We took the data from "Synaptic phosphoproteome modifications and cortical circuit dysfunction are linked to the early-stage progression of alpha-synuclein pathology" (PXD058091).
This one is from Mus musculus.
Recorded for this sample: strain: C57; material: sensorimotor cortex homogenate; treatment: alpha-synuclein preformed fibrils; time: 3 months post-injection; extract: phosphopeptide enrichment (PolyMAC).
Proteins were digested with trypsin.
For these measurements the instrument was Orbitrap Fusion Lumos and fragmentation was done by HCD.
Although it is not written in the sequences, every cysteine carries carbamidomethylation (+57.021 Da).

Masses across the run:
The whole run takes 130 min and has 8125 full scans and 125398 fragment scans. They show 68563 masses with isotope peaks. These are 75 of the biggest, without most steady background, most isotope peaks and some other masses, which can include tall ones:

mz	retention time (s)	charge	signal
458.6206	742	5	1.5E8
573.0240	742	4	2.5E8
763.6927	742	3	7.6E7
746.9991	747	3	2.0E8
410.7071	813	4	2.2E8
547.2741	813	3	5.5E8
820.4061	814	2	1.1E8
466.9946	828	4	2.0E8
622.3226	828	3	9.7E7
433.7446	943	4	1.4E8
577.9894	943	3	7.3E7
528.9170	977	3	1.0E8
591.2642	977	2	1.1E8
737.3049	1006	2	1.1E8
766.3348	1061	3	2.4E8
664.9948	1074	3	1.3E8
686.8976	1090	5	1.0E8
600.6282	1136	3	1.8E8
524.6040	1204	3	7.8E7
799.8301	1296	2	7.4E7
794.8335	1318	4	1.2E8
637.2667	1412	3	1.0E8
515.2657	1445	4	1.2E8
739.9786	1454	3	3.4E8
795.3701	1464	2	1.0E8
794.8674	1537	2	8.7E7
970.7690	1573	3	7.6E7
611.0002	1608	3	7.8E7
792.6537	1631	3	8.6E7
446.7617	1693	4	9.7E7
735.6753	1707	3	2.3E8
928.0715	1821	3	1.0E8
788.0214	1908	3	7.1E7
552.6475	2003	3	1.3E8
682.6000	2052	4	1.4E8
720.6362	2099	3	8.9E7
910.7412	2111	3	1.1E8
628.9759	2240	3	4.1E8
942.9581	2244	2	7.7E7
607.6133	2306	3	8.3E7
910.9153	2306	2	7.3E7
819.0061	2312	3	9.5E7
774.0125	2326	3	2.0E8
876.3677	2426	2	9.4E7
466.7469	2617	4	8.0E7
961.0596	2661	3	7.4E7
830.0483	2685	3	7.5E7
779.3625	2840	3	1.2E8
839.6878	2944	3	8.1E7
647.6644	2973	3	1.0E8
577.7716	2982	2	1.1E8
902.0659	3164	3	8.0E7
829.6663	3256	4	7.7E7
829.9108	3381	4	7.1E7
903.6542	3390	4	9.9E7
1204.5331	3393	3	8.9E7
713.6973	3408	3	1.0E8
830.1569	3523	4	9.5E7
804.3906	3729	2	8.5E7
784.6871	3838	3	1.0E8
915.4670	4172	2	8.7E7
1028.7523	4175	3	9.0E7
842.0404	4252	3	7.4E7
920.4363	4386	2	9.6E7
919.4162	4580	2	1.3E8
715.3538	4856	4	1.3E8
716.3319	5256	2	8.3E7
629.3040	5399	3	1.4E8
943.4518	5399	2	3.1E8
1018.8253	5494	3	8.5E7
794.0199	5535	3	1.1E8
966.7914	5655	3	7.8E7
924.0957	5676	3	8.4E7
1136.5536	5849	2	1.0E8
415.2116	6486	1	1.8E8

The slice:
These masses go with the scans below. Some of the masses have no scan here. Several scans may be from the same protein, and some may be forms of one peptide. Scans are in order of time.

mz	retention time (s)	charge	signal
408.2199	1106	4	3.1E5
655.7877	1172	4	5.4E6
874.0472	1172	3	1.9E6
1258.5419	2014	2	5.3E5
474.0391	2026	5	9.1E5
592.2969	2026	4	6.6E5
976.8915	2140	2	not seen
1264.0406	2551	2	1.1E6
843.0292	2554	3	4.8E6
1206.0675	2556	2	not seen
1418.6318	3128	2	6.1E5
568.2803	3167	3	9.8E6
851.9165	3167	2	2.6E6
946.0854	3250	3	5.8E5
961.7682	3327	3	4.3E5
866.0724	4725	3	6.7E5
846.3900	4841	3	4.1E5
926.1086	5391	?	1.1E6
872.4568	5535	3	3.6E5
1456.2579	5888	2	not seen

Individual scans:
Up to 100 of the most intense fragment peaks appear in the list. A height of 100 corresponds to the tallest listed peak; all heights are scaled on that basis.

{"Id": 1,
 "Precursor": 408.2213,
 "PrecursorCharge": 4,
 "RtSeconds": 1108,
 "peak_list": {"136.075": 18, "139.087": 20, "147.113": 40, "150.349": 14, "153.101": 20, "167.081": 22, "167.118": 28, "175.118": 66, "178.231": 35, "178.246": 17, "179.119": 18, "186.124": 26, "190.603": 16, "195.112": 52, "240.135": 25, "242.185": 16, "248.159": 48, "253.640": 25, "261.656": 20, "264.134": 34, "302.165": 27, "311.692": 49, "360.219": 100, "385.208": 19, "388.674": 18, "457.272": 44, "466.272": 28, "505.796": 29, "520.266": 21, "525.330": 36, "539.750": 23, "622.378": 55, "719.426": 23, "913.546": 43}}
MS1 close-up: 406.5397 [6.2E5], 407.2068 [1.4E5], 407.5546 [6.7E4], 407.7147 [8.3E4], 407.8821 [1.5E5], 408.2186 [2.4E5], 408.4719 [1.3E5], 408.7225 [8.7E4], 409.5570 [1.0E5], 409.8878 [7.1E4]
Assignment: IGGKS[+79.9663]PPPPPPPPRR
Conf.: fairly high, 90%
Peak annotations: 153.101 [b2-H2O], 167.118 [int(PP-CO)], 175.118 [y1], 186.124 [int(GK)], 195.112 [int(PP)], 261.656 [b6-H3PO4^2], 311.692 [y5^2], 360.219 [y6^2], 457.272 [y8^2], 505.796 [y9^2], 525.330 [y4], 622.378 [y5], 719.426 [y6], 913.546 [y8]

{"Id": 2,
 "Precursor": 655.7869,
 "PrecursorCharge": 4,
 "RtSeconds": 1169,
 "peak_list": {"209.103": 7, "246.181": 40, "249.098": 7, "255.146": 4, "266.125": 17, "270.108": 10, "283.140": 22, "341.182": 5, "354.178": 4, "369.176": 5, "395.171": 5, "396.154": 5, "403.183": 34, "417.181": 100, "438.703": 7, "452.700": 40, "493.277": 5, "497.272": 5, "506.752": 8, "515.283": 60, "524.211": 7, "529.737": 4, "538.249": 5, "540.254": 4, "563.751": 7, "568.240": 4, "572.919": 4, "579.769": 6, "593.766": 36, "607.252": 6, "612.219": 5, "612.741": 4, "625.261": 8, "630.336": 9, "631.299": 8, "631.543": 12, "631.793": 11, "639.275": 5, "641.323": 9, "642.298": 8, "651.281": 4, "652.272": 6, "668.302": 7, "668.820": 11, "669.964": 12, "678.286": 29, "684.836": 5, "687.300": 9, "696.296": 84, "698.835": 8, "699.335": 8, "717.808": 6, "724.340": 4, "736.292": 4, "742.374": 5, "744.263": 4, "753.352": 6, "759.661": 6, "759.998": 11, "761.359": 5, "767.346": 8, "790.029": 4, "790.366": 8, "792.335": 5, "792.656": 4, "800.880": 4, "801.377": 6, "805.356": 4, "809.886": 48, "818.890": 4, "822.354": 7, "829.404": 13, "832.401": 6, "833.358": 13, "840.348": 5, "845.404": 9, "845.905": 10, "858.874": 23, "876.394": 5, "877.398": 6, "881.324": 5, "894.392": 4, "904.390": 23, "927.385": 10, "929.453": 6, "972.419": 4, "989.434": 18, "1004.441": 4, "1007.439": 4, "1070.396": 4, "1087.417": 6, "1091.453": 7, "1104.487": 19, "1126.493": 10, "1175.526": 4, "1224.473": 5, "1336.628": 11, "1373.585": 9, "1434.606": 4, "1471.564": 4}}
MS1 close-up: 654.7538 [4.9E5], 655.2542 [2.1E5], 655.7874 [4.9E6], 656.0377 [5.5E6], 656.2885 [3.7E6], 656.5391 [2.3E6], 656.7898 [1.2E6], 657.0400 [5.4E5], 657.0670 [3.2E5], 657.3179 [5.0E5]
Assignment: HQEETAHAPGQPLHCSTGS[+79.9663]PGDVK
Conf.: fairly high, 90%
Alternative assignments: HQEETAHAPGQPLHCST[+79.9663]GSPGDVK (very low, 5%)
Peak annotations, taking the likeliest candidate: 209.103 [int(AH)], 246.181 [y2], 249.098 [b2-NH3], 266.125 [b2], 270.108 [int(PGD)], 283.140 [int(PGQ)], 354.178 [int(APGQ)], 369.176 [int(PGDV)], 395.171 [b3], 417.181 [b7^2], 452.700 [b8^2], 493.277 [int(PGQPL)], 497.272 [y5-H2O], 515.283 [y5], 524.211 [b4], 529.737 [b10^2], 563.751 [y11-H3PO4^2], 572.919 [y16^3], 593.766 [b11^2], 607.252 [b5-H2O], 612.741 [y11^2], 625.261 [b5], 630.336 [int(PGQPLH)], 631.299 [precursor-H3PO4^4], 641.323 [y7-H3PO4], 642.298 [b12^2], 651.281 [precursor-H2O^4], 668.302 [a6], 668.820 [y13-H3PO4^2], 678.286 [b6-H2O], 696.296 [b6], 698.835 [b13^2], 699.335 [b13^2 iso1], 717.808 [y13^2], 742.374 [y8-H3PO4], 761.359 [y15-H3PO4^2], 805.356 [a7], 809.886 [y16-H3PO4^2], 829.404 [y9-H3PO4], 833.358 [b7], 840.348 [y8], 845.404 [y17-H3PO4^2], 845.905 [y17-H3PO4^2 iso1], 858.874 [y16^2], 876.394 [a8], 877.398 [a8 iso1], 894.392 [y17^2], 904.390 [b8], 927.385 [y9], 989.434 [y10-H3PO4], 1004.441 [b19-H3PO4^2], 1070.396 [y10-NH3], 1087.417 [y10], 1104.487 [y21-H2O^2], 1126.493 [y11-H3PO4], 1224.473 [y11], 1336.628 [y13-H3PO4], 1434.606 [y13]

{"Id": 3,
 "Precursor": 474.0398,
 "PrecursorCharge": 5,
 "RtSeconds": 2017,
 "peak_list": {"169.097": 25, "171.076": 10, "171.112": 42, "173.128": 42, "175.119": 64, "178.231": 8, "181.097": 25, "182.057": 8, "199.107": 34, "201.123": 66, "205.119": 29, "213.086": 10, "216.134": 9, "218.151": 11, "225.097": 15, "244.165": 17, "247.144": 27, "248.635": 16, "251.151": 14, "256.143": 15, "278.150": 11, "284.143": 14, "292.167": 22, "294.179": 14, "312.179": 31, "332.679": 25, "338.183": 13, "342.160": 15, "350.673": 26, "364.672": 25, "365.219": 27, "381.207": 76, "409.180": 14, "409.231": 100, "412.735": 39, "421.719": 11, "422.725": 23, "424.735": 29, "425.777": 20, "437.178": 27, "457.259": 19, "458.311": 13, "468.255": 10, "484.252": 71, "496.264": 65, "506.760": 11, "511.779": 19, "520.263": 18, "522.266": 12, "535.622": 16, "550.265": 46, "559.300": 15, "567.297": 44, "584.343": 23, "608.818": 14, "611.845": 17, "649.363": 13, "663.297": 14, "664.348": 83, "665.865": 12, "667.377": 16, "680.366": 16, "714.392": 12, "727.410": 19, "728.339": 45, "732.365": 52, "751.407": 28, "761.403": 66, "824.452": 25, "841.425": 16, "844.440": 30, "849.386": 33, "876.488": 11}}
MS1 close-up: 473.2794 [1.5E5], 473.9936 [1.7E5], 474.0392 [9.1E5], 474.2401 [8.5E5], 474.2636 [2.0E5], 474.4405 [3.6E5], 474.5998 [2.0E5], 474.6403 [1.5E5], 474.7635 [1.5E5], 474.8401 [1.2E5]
Assignment: KYPDSHLPTLGSKT[+79.9663]PPASPHR
Conf.: fairly high, 95%
Peak annotations: 169.097 [int(PA)], 171.112 [int(LG)], 175.119 [y1], 181.097 [int(PT-H2O)], 199.107 [int(PT)], 205.119 [y3^2], 213.086 [int(PD)], 216.134 [int(SK)], 225.097 [int(SH)], 248.635 [y4^2], 251.151 [int(HL)], 292.167 [b2], 312.179 [y2], 332.679 [y6^2], 338.183 [int(SHL)], 364.672 [b6^2], 381.207 [y7^2], 409.231 [y3], 422.725 [y8-H3PO4^2], 437.178 [int(PDSH)], 496.264 [y4], 520.263 [b9^2], 550.265 [y5-NH3], 567.297 [y5], 584.343 [int(PTLGSK)], 664.348 [y6], 665.865 [y13-H3PO4^2], 714.392 [y14-H3PO4^2], 728.339 [b6], 761.403 [y7], 841.425 [b7], 844.440 [y8-H3PO4]

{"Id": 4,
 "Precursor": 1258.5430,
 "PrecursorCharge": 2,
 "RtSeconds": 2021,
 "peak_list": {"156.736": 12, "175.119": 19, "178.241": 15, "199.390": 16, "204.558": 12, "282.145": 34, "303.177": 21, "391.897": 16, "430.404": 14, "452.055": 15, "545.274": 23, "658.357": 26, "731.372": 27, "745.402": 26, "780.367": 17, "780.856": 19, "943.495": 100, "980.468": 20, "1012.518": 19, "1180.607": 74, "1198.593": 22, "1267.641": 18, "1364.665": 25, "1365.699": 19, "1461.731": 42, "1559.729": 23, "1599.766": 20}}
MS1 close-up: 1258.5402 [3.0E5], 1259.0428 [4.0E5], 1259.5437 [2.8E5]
Assignment: AAPTTSSSSS[+79.9663]PPSPAS[+79.9663]PTSLNQGAR
Conf.: low, 55%
Alternative assignments: AAPTTS[+79.9663]SSSSPPSPAS[+79.9663]PTSLNQGAR (very low, 5%); AAPTTSS[+79.9663]SSSPPSPAS[+79.9663]PTSLNQGAR (very low, 5%); AAPTTSSS[+79.9663]SSPPSPAS[+79.9663]PTSLNQGAR (very low, 5%); other (very low, 30%)
Peak annotations, taking the likeliest candidate: 175.119 [y1], 282.145 [int(PPS)], 303.177 [y3], 545.274 [y5], 658.357 [y6], 731.372 [y15-H3PO4^2], 745.402 [y7], 780.367 [y15^2], 943.495 [y9], 1012.518 [y10-H3PO4], 1180.607 [y12-H3PO4], 1267.641 [y13-H3PO4], 1364.665 [y14-H3PO4], 1461.731 [y15-H3PO4], 1559.729 [y15]

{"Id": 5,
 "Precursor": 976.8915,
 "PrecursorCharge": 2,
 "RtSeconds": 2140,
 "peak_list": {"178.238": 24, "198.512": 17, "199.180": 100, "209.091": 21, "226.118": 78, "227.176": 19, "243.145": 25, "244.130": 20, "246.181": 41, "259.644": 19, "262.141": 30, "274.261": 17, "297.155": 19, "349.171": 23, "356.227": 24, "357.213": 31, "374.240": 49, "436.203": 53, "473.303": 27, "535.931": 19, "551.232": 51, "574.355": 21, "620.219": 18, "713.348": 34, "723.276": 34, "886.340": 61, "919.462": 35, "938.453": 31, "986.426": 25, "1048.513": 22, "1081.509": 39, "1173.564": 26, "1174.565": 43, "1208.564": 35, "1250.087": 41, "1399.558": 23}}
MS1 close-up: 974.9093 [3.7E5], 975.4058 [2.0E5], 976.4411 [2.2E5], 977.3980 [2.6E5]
Assignment: IINDS[+79.9663]DS[+79.9663]ESEETVQVK
Conf.: fairly high, 95%
Peak annotations: 199.180 [a2], 227.176 [b2], 246.181 [y2], 356.227 [y3-H2O], 357.213 [y3-NH3], 374.240 [y3], 473.303 [y4], 574.355 [y5], 919.462 [y8], 1048.513 [y9], 1399.558 [y12-H3PO4]

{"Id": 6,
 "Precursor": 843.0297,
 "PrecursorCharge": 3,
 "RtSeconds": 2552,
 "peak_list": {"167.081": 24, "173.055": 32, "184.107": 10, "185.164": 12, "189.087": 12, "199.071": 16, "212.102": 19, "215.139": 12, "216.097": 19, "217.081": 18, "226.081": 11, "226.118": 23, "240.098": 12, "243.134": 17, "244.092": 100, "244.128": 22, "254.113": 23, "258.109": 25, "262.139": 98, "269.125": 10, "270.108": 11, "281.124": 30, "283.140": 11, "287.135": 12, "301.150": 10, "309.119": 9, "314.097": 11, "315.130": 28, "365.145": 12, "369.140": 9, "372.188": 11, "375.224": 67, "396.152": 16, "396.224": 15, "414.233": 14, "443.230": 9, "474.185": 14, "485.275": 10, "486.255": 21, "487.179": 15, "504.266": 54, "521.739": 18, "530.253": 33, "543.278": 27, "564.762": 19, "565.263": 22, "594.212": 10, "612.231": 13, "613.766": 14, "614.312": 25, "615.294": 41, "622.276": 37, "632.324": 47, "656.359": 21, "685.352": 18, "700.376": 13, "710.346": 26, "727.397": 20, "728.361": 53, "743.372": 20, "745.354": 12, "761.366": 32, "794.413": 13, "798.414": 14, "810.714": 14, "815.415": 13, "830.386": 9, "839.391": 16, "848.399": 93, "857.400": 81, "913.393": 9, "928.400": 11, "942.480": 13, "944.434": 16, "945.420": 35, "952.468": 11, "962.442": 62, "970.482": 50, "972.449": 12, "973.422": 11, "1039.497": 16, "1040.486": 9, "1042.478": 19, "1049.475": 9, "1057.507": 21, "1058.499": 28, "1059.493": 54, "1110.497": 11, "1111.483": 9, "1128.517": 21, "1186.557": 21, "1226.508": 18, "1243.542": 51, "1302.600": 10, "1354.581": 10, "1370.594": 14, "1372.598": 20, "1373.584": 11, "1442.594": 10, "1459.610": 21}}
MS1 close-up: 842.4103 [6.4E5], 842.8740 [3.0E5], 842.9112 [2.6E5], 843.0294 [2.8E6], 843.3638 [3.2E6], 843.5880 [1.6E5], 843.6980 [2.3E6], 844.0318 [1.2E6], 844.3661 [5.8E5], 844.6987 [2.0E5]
Assignment: GDAAGDKLELSEDS[+79.9663]PNSEQELDK
Conf.: high, 99%
Peak annotations: 173.055 [b2], 184.107 [int(PN-CO)], 189.087 [int(SE-CO)], 199.071 [int(SE-H2O)], 212.102 [int(PN)], 215.139 [int(LE-CO)], 216.097 [a3], 217.081 [int(SE)], 226.081 [b3-H2O], 240.098 [int(EQ-H2O)], 243.134 [int(LE)], 244.092 [b3], 244.128 [y2-H2O], 258.109 [int(EQ)], 262.139 [y2], 287.135 [a4], 301.150 [int(GDK)], 315.130 [b4], 372.188 [int(AGDK)], 375.224 [y3], 414.233 [int(GDKL)], 474.185 [int(SEQE)], 486.255 [y4-H2O], 487.179 [b6], 504.266 [y4], 521.739 [y9-NH3^2], 530.253 [y9^2], 564.762 [y10-H3PO4^2], 565.263 [y10-H3PO4^2 iso1], 614.312 [y5-H2O], 615.294 [y5-NH3], 622.276 [y11-H3PO4^2], 632.324 [y5], 710.346 [b8-H2O], 728.361 [b8], 761.366 [y6], 830.386 [y7-H2O], 839.391 [b9-H2O], 848.399 [y7], 857.400 [b9], 944.434 [y8-H2O], 945.420 [y8-NH3], 952.468 [b10-H2O], 962.442 [y8], 970.482 [b10], 1039.497 [b11-H2O], 1040.486 [b11-NH3], 1057.507 [b11], 1059.493 [y9], 1128.517 [y10-H3PO4], 1186.557 [b12], 1243.542 [y11-H3PO4], 1370.594 [b14-H3PO4], 1459.610 [y13-H3PO4]

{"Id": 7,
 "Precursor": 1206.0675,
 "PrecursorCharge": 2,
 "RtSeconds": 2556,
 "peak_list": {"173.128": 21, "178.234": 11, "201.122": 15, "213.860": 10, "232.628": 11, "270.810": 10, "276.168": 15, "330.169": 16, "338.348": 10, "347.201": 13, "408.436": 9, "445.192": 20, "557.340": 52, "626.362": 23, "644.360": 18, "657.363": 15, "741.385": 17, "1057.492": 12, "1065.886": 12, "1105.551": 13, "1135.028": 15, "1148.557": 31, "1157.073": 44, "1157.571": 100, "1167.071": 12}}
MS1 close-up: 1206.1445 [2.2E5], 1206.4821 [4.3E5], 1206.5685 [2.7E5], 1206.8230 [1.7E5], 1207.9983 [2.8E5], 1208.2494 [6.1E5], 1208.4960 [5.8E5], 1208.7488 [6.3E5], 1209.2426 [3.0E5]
Assignment: TVEDLKNNESQWKDS[+79.9663]PLATR
Conf.: fairly high, 90%
Peak annotations: 173.128 [a2], 201.122 [b2], 276.168 [y2], 330.169 [b3], 347.201 [y3], 445.192 [b4], 557.340 [y5], 626.362 [y6-H3PO4], 741.385 [y7-H3PO4], 1157.073 [precursor-H3PO4^2], 1157.571 [precursor-H3PO4^2 iso1]

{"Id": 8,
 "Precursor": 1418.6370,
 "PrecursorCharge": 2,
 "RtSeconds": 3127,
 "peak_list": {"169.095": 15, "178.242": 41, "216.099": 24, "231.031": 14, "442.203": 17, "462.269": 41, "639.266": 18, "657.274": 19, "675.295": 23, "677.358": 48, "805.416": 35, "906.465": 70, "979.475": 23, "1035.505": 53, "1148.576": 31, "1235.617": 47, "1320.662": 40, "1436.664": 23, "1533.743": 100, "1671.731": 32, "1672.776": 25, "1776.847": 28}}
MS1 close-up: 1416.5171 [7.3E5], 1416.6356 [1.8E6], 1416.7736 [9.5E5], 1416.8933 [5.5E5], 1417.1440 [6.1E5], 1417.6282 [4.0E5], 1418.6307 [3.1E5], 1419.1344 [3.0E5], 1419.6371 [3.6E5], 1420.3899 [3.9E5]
Assignment: SQSSEGVSSLSSS[+79.9663]PSNSLETQSQSLSR
Conf.: low, 60%
Alternative assignments: SQSSEGVSSLS[+79.9663]SSPSNSLETQSQSLSR (very low, 15%); SQSSEGVSSLSS[+79.9663]SPSNSLETQSQSLSR (very low, 10%); other (very low, 15%)
Peak annotations, taking the likeliest candidate: 216.099 [b2], 462.269 [y4], 657.274 [b7-H2O], 675.295 [b7], 677.358 [y6], 805.416 [y7], 906.465 [y8], 1035.505 [y9], 1148.576 [y10], 1235.617 [y11], 1533.743 [y14], 1776.847 [y17-H3PO4]

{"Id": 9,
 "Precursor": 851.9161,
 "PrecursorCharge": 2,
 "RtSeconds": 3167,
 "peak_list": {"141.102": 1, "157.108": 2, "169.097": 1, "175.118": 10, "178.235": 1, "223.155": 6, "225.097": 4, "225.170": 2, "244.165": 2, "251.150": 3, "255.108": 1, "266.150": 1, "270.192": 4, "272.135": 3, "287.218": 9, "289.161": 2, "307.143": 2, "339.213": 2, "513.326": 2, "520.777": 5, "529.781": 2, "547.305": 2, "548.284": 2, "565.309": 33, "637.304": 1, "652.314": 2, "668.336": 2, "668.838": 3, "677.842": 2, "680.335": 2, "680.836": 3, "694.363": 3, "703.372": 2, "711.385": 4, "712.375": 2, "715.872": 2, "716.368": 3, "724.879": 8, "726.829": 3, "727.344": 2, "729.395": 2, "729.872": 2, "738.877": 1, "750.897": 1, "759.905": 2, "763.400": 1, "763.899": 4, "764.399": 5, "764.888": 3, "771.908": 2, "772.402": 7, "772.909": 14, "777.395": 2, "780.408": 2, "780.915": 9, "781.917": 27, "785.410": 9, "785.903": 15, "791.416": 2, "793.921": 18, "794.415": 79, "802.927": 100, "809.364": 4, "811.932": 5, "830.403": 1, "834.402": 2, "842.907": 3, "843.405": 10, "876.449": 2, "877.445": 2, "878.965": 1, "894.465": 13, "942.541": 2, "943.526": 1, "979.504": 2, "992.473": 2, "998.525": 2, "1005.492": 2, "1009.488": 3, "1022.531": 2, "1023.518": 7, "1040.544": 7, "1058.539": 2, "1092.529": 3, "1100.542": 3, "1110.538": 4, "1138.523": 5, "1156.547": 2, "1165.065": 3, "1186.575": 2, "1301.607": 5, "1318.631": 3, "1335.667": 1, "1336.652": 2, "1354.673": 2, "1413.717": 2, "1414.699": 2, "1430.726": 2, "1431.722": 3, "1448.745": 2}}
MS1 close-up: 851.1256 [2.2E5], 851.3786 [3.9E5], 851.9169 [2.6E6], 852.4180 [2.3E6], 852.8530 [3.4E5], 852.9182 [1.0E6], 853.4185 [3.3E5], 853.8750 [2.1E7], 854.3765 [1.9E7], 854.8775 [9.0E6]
Assignment: RLS[+79.9663]RTDLTDYLNR
Conf.: fairly high, 90%
Alternative assignments: RLSRT[+79.9663]DLTDYLNR (very low, 5%)
Peak annotations, taking the likeliest candidate: 157.108 [y1-H2O], 175.118 [y1], 270.192 [b2], 272.135 [y2-NH3], 289.161 [y2], 339.213 [b3-H3PO4], 520.777 [b9-H3PO4^2], 548.284 [y4-NH3], 565.309 [y4], 668.336 [y11-H3PO4^2], 680.335 [y5], 711.385 [b6-H3PO4], 715.872 [b12-H3PO4^2], 716.368 [b12-H3PO4^2 iso1], 724.879 [y12-H3PO4^2], 802.927 [precursor-H3PO4^2], 809.364 [b6], 842.907 [precursor-H2O^2], 843.405 [precursor-NH3^2], 876.449 [y7-H2O], 877.445 [y7-NH3], 894.465 [y7], 992.473 [y8-NH3], 1005.492 [b8-H2O], 1009.488 [y8], 1040.544 [b9-H3PO4], 1092.529 [y9-H2O], 1110.538 [y9], 1138.523 [b9], 1335.667 [y11-H3PO4], 1430.726 [b12-H3PO4], 1431.722 [b12-H3PO4 iso1], 1448.745 [y12-H3PO4]

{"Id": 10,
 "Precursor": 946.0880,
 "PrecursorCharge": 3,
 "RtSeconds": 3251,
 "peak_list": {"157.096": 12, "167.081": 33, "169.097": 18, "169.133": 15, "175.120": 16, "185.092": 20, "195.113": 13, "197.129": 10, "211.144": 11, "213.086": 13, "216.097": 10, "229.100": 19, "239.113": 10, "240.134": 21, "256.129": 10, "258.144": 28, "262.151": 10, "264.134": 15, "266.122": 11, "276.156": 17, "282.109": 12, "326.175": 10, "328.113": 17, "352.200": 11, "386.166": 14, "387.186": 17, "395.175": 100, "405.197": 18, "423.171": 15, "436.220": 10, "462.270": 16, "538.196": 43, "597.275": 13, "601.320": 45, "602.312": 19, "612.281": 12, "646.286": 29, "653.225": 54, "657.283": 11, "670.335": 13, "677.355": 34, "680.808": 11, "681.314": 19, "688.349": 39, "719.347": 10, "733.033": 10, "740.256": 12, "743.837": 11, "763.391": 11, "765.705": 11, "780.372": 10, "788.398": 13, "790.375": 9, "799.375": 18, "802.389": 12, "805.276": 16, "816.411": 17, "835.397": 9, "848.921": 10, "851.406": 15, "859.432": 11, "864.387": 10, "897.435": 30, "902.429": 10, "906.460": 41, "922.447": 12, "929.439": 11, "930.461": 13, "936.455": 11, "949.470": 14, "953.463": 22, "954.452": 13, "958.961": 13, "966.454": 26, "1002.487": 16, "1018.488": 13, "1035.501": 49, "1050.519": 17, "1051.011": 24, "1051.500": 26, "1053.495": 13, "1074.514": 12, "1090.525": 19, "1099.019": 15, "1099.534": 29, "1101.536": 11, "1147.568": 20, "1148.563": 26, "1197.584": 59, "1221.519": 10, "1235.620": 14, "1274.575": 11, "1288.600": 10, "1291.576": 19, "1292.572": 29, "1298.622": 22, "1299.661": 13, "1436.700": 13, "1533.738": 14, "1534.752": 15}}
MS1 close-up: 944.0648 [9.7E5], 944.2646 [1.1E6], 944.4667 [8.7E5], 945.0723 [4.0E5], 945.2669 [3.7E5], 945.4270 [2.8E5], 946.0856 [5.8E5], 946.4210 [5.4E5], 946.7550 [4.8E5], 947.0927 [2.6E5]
Assignment: SQS[+79.9663]SEGVSSLSSSPSNSLETQSQSLSR
Conf.: very low, 30%
Alternative assignments: SQSS[+79.9663]EGVSSLSSSPSNSLETQSQSLSR (very low, 25%); S[+79.9663]QSSEGVSSLSSSPSNSLETQSQSLSR (very low, 10%); SQSSEGVSSLSSS[+79.9663]PSNSLETQSQSLSR (very low, 5%); other (very low, 30%)
Peak annotations, taking the likeliest candidate: 175.120 [y1], 216.097 [b2], 262.151 [y2], 462.270 [y4], 657.283 [b7-H3PO4], 677.355 [y6], 788.398 [y7-NH3], 802.389 [y15-NH3^2], 906.460 [y8], 954.452 [y18^2], 1018.488 [y9-NH3], 1035.501 [y9], 1235.620 [y11], 1436.700 [y13], 1533.738 [y14], 1534.752 [y14 iso1]

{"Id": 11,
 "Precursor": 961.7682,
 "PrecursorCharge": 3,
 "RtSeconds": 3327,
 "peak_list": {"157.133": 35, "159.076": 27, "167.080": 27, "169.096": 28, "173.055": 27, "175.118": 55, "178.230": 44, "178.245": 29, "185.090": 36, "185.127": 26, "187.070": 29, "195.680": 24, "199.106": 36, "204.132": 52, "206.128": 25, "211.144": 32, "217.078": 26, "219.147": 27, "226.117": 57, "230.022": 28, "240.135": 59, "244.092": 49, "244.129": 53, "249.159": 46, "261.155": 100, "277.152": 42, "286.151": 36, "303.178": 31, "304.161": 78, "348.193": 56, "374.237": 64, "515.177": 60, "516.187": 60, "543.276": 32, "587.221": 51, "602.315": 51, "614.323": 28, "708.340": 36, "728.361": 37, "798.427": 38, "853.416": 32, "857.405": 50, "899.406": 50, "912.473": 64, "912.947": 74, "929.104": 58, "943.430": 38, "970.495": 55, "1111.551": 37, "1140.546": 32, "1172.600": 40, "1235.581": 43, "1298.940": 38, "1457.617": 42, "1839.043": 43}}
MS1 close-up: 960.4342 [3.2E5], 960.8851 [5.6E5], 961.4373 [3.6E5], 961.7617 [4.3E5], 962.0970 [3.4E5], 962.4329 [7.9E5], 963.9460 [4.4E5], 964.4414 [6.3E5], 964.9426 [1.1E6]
Assignment: GDAAGDKLELSEDS[+79.9663]PNSEQELDKIGGK as its M+1 isotope
Conf.: low, 45%
Alternative assignments: GDAAGDKLELSEDSPNS[+79.9663]EQELDKIGGK as its M+1 isotope (very low, 20%); GDAAGDKLELS[+79.9663]EDSPNSEQELDKIGGK as its M+1 isotope (very low, 15%); GDAAGDKLELS[+79.9663]EDSPN[+0.9840]SEQELDKIGGK (very low, 5%)
Peak annotations, taking the likeliest candidate: 173.055 [b2], 204.132 [y2], 244.092 [b3], 244.129 [y3-NH3], 261.155 [y3], 374.237 [y4], 602.315 [y11^2], 728.361 [b8], 857.405 [b9], 899.406 [b18-H3PO4^2], 970.495 [b10], 1235.581 [y23-H3PO4^2]

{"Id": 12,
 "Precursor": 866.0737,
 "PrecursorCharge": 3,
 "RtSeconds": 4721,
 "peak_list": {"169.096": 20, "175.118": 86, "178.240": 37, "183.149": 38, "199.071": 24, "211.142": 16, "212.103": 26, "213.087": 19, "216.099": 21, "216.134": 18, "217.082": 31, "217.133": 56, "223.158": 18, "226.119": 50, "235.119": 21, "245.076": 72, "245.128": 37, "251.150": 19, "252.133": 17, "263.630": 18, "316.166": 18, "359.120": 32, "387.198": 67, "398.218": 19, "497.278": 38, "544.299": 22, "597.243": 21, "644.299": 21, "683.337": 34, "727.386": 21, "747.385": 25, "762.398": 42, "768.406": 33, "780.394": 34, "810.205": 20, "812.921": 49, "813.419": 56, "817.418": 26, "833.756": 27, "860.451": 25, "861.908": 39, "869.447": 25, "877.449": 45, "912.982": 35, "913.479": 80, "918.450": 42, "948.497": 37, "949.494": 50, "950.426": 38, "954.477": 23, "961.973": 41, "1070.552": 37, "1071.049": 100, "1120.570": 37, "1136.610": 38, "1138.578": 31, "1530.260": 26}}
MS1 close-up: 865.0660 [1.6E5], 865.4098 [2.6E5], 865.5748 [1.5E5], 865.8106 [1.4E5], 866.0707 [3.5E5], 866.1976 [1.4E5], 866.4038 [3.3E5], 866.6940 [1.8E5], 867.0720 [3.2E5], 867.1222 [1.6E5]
Assignment: DENPFASLTATSQPIATAARS[+79.9663]PDR
Conf.: fairly high, 85%
Alternative assignments: DENPFASLTATSQPIAT[+79.9663]AARSPDR (very low, 5%)
Peak annotations, taking the likeliest candidate: 175.118 [y1], 217.082 [a2], 245.076 [b2], 316.166 [int(PFA)], 359.120 [b3], 387.198 [y3], 762.398 [y15-H3PO4^2], 812.921 [y16-H3PO4^2], 813.419 [y16-H3PO4^2 iso1], 861.908 [y16^2], 912.982 [y18-H3PO4^2], 918.450 [y17^2], 948.497 [y19-H3PO4^2], 961.973 [y18^2], 1070.552 [y21-H3PO4^2], 1136.610 [y11-H3PO4]

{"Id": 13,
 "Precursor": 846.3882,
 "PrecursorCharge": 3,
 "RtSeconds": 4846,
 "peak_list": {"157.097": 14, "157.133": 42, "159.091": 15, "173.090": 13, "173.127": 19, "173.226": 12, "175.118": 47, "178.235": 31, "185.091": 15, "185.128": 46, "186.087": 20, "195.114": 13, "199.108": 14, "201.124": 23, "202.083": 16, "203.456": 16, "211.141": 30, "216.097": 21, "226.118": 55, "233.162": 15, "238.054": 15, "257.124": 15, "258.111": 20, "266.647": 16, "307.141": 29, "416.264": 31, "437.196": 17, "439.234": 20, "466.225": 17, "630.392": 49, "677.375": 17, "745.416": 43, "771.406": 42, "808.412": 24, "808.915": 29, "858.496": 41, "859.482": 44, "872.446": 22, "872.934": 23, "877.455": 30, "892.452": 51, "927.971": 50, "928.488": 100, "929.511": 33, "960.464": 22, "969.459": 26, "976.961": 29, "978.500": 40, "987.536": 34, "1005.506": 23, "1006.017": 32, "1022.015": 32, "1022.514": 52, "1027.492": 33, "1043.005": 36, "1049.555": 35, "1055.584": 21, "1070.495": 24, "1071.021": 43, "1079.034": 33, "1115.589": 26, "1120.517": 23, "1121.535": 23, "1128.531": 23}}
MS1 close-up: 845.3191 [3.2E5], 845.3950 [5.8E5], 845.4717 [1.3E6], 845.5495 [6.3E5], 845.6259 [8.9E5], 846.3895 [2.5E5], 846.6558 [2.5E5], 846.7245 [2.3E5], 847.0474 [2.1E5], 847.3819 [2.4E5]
Assignment: LANSTAS[+79.9663]VSRGS[+79.9663]MQELDTLAGLR
Conf.: low, 55%
Alternative assignments: LANSTAS[+79.9663]VS[+79.9663]RGSMQELDTLAGLR (very low, 25%); LANST[+79.9663]ASVSRGS[+79.9663]MQELDTLAGLR (very low, 5%)
Peak annotations, taking the likeliest candidate: 157.133 [a2], 175.118 [y1], 185.128 [b2], 416.264 [y4], 630.392 [y6], 745.416 [y7], 808.412 [y15-H3PO4^2], 808.915 [y15-H3PO4^2 iso1], 858.496 [y8], 976.961 [y18-H3PO4^2], 987.536 [y9], 1027.492 [y19-H3PO4^2], 1071.021 [y20-H3PO4^2], 1115.589 [y10]

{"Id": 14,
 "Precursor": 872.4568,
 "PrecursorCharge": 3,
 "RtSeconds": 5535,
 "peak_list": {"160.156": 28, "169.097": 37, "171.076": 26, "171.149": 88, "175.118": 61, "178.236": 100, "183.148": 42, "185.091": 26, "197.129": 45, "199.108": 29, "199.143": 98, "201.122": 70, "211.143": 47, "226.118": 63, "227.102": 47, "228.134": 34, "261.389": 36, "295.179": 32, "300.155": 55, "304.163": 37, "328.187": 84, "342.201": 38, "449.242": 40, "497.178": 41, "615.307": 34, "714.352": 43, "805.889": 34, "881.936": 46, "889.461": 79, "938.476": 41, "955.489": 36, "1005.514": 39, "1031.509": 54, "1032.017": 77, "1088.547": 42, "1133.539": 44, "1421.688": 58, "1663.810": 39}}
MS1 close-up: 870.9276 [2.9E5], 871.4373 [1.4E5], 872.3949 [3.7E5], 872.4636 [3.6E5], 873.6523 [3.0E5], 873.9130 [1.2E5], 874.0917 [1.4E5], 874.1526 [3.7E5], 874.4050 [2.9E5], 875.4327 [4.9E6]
Assignment: VVELLADIVQN[+0.9840]SSLEDSQIEKER
Conf.: medium, 65%
Alternative assignments: VVELLADIVQ[+0.9840]NSSLEDSQIEKER (very low, 20%); other (very low, 15%)
Peak annotations, taking the likeliest candidate: 171.149 [a2], 175.118 [y1], 199.143 [b2], 300.155 [int(LAD)], 304.163 [y2], 328.187 [b3], 342.201 [int(VEL)], 615.307 [y10-NH3^2], 881.936 [y15^2], 889.461 [y7], 938.476 [y16^2], 1031.509 [y18^2], 1032.017 [y18^2 iso1], 1133.539 [y9], 1663.810 [y14]

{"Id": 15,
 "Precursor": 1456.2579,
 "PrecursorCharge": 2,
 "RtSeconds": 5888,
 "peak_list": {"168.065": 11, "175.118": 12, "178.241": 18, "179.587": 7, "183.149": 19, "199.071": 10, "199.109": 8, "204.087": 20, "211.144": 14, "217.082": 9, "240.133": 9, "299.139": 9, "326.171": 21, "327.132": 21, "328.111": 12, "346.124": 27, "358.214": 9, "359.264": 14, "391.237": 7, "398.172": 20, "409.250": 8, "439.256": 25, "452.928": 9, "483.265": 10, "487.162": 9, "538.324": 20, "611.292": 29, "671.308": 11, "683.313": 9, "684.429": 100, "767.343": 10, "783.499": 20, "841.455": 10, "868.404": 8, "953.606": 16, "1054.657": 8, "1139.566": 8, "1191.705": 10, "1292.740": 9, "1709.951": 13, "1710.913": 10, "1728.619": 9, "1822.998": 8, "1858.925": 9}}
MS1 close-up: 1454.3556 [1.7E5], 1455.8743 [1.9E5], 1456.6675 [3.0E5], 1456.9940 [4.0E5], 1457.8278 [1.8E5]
Assignment: no peptide assigned
Several fragments fit a peptide of similar m/z: YYALCGFGGVLSCGLTHTAVVPLDLVK (2+, m/z 1455.75): 327.132 [b2], 359.264 [y3], 398.172 [b3], 684.429 [y6], 783.499 [y7], 953.606 [y9], 1054.657 [y10], 1191.705 [y11], 1822.998 [y17]

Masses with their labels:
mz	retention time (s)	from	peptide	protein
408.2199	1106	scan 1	IGGKS[+79.9663]PPPPPPPPRR	Skt
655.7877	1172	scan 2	HQEETAHAPGQPLHCSTGS[+79.9663]PGDVK (site uncertain)	Skt
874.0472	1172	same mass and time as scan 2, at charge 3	HQEETAHAPGQPLHCSTGS[+79.9663]PGDVK (site uncertain)	Skt
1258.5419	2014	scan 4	AAPTTSSSSS[+79.9663]PPSPAS[+79.9663]PTSLNQGAR (uncertain)	Skt, if the peptide is right
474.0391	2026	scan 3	KYPDSHLPTLGSKT[+79.9663]PPASPHR	Skt
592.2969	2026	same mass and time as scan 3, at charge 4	KYPDSHLPTLGSKT[+79.9663]PPASPHR	Skt
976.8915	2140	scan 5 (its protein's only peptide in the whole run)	IINDS[+79.9663]DS[+79.9663]ESEETVQVK	Rfc1 (rests on one peptide)
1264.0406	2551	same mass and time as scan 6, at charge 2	GDAAGDKLELSEDS[+79.9663]PNSEQELDK	Skt
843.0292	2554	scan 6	GDAAGDKLELSEDS[+79.9663]PNSEQELDK	Skt
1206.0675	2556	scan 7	TVEDLKNNESQWKDS[+79.9663]PLATR	Ube4b
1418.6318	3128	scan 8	SQSSEGVSSLSSS[+79.9663]PSNSLETQSQSLSR (uncertain)	Ube4b, if the peptide is right
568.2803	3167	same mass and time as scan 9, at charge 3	RLS[+79.9663]RTDLTDYLNR (site uncertain)	Uqcrc1
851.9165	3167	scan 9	RLS[+79.9663]RTDLTDYLNR (site uncertain)	Uqcrc1
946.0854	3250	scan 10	SQS[+79.9663]SEGVSSLSSSPSNSLETQSQSLSR (only a guess)	Ube4b, if the peptide is right
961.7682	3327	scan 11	GDAAGDKLELSEDS[+79.9663]PNSEQELDKIGGK as its M+1 isotope (modification uncertain)	Skt
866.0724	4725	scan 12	DENPFASLTATSQPIATAARS[+79.9663]PDR (site uncertain)	Ube4b
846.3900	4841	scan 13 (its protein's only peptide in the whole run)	LANSTAS[+79.9663]VSRGS[+79.9663]MQELDTLAGLR (site uncertain)	Kcnd1 (rests on one peptide)
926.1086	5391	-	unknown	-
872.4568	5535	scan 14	VVELLADIVQN[+0.9840]SSLEDSQIEKER (site uncertain)	Uqcrc1
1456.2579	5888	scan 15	unknown	-

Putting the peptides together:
- Scans 1, 2, 3, 6 and 11: 5 peptides of Sickle tail protein (Skt, A2AQ25). These scans cover residues 457-477, 851-874 and 1022-1059 of its 1946 residues. Scan 4 may belong here too.
- Scans 7 and 12: 2 peptides of Ubiquitin conjugation factor E4 B (Ube4b, Q9ES00). These scans cover residues 218-241 and 660-679 of its 1173 residues. Scans 8 and 10 may belong here too.
- Scans 9 and 14: 2 peptides of Cytochrome b-c1 complex subunit 1, mitochondrial (Uqcrc1, Q9CZ13). These scans cover residues 143-165 and 210-222 of its 480 residues.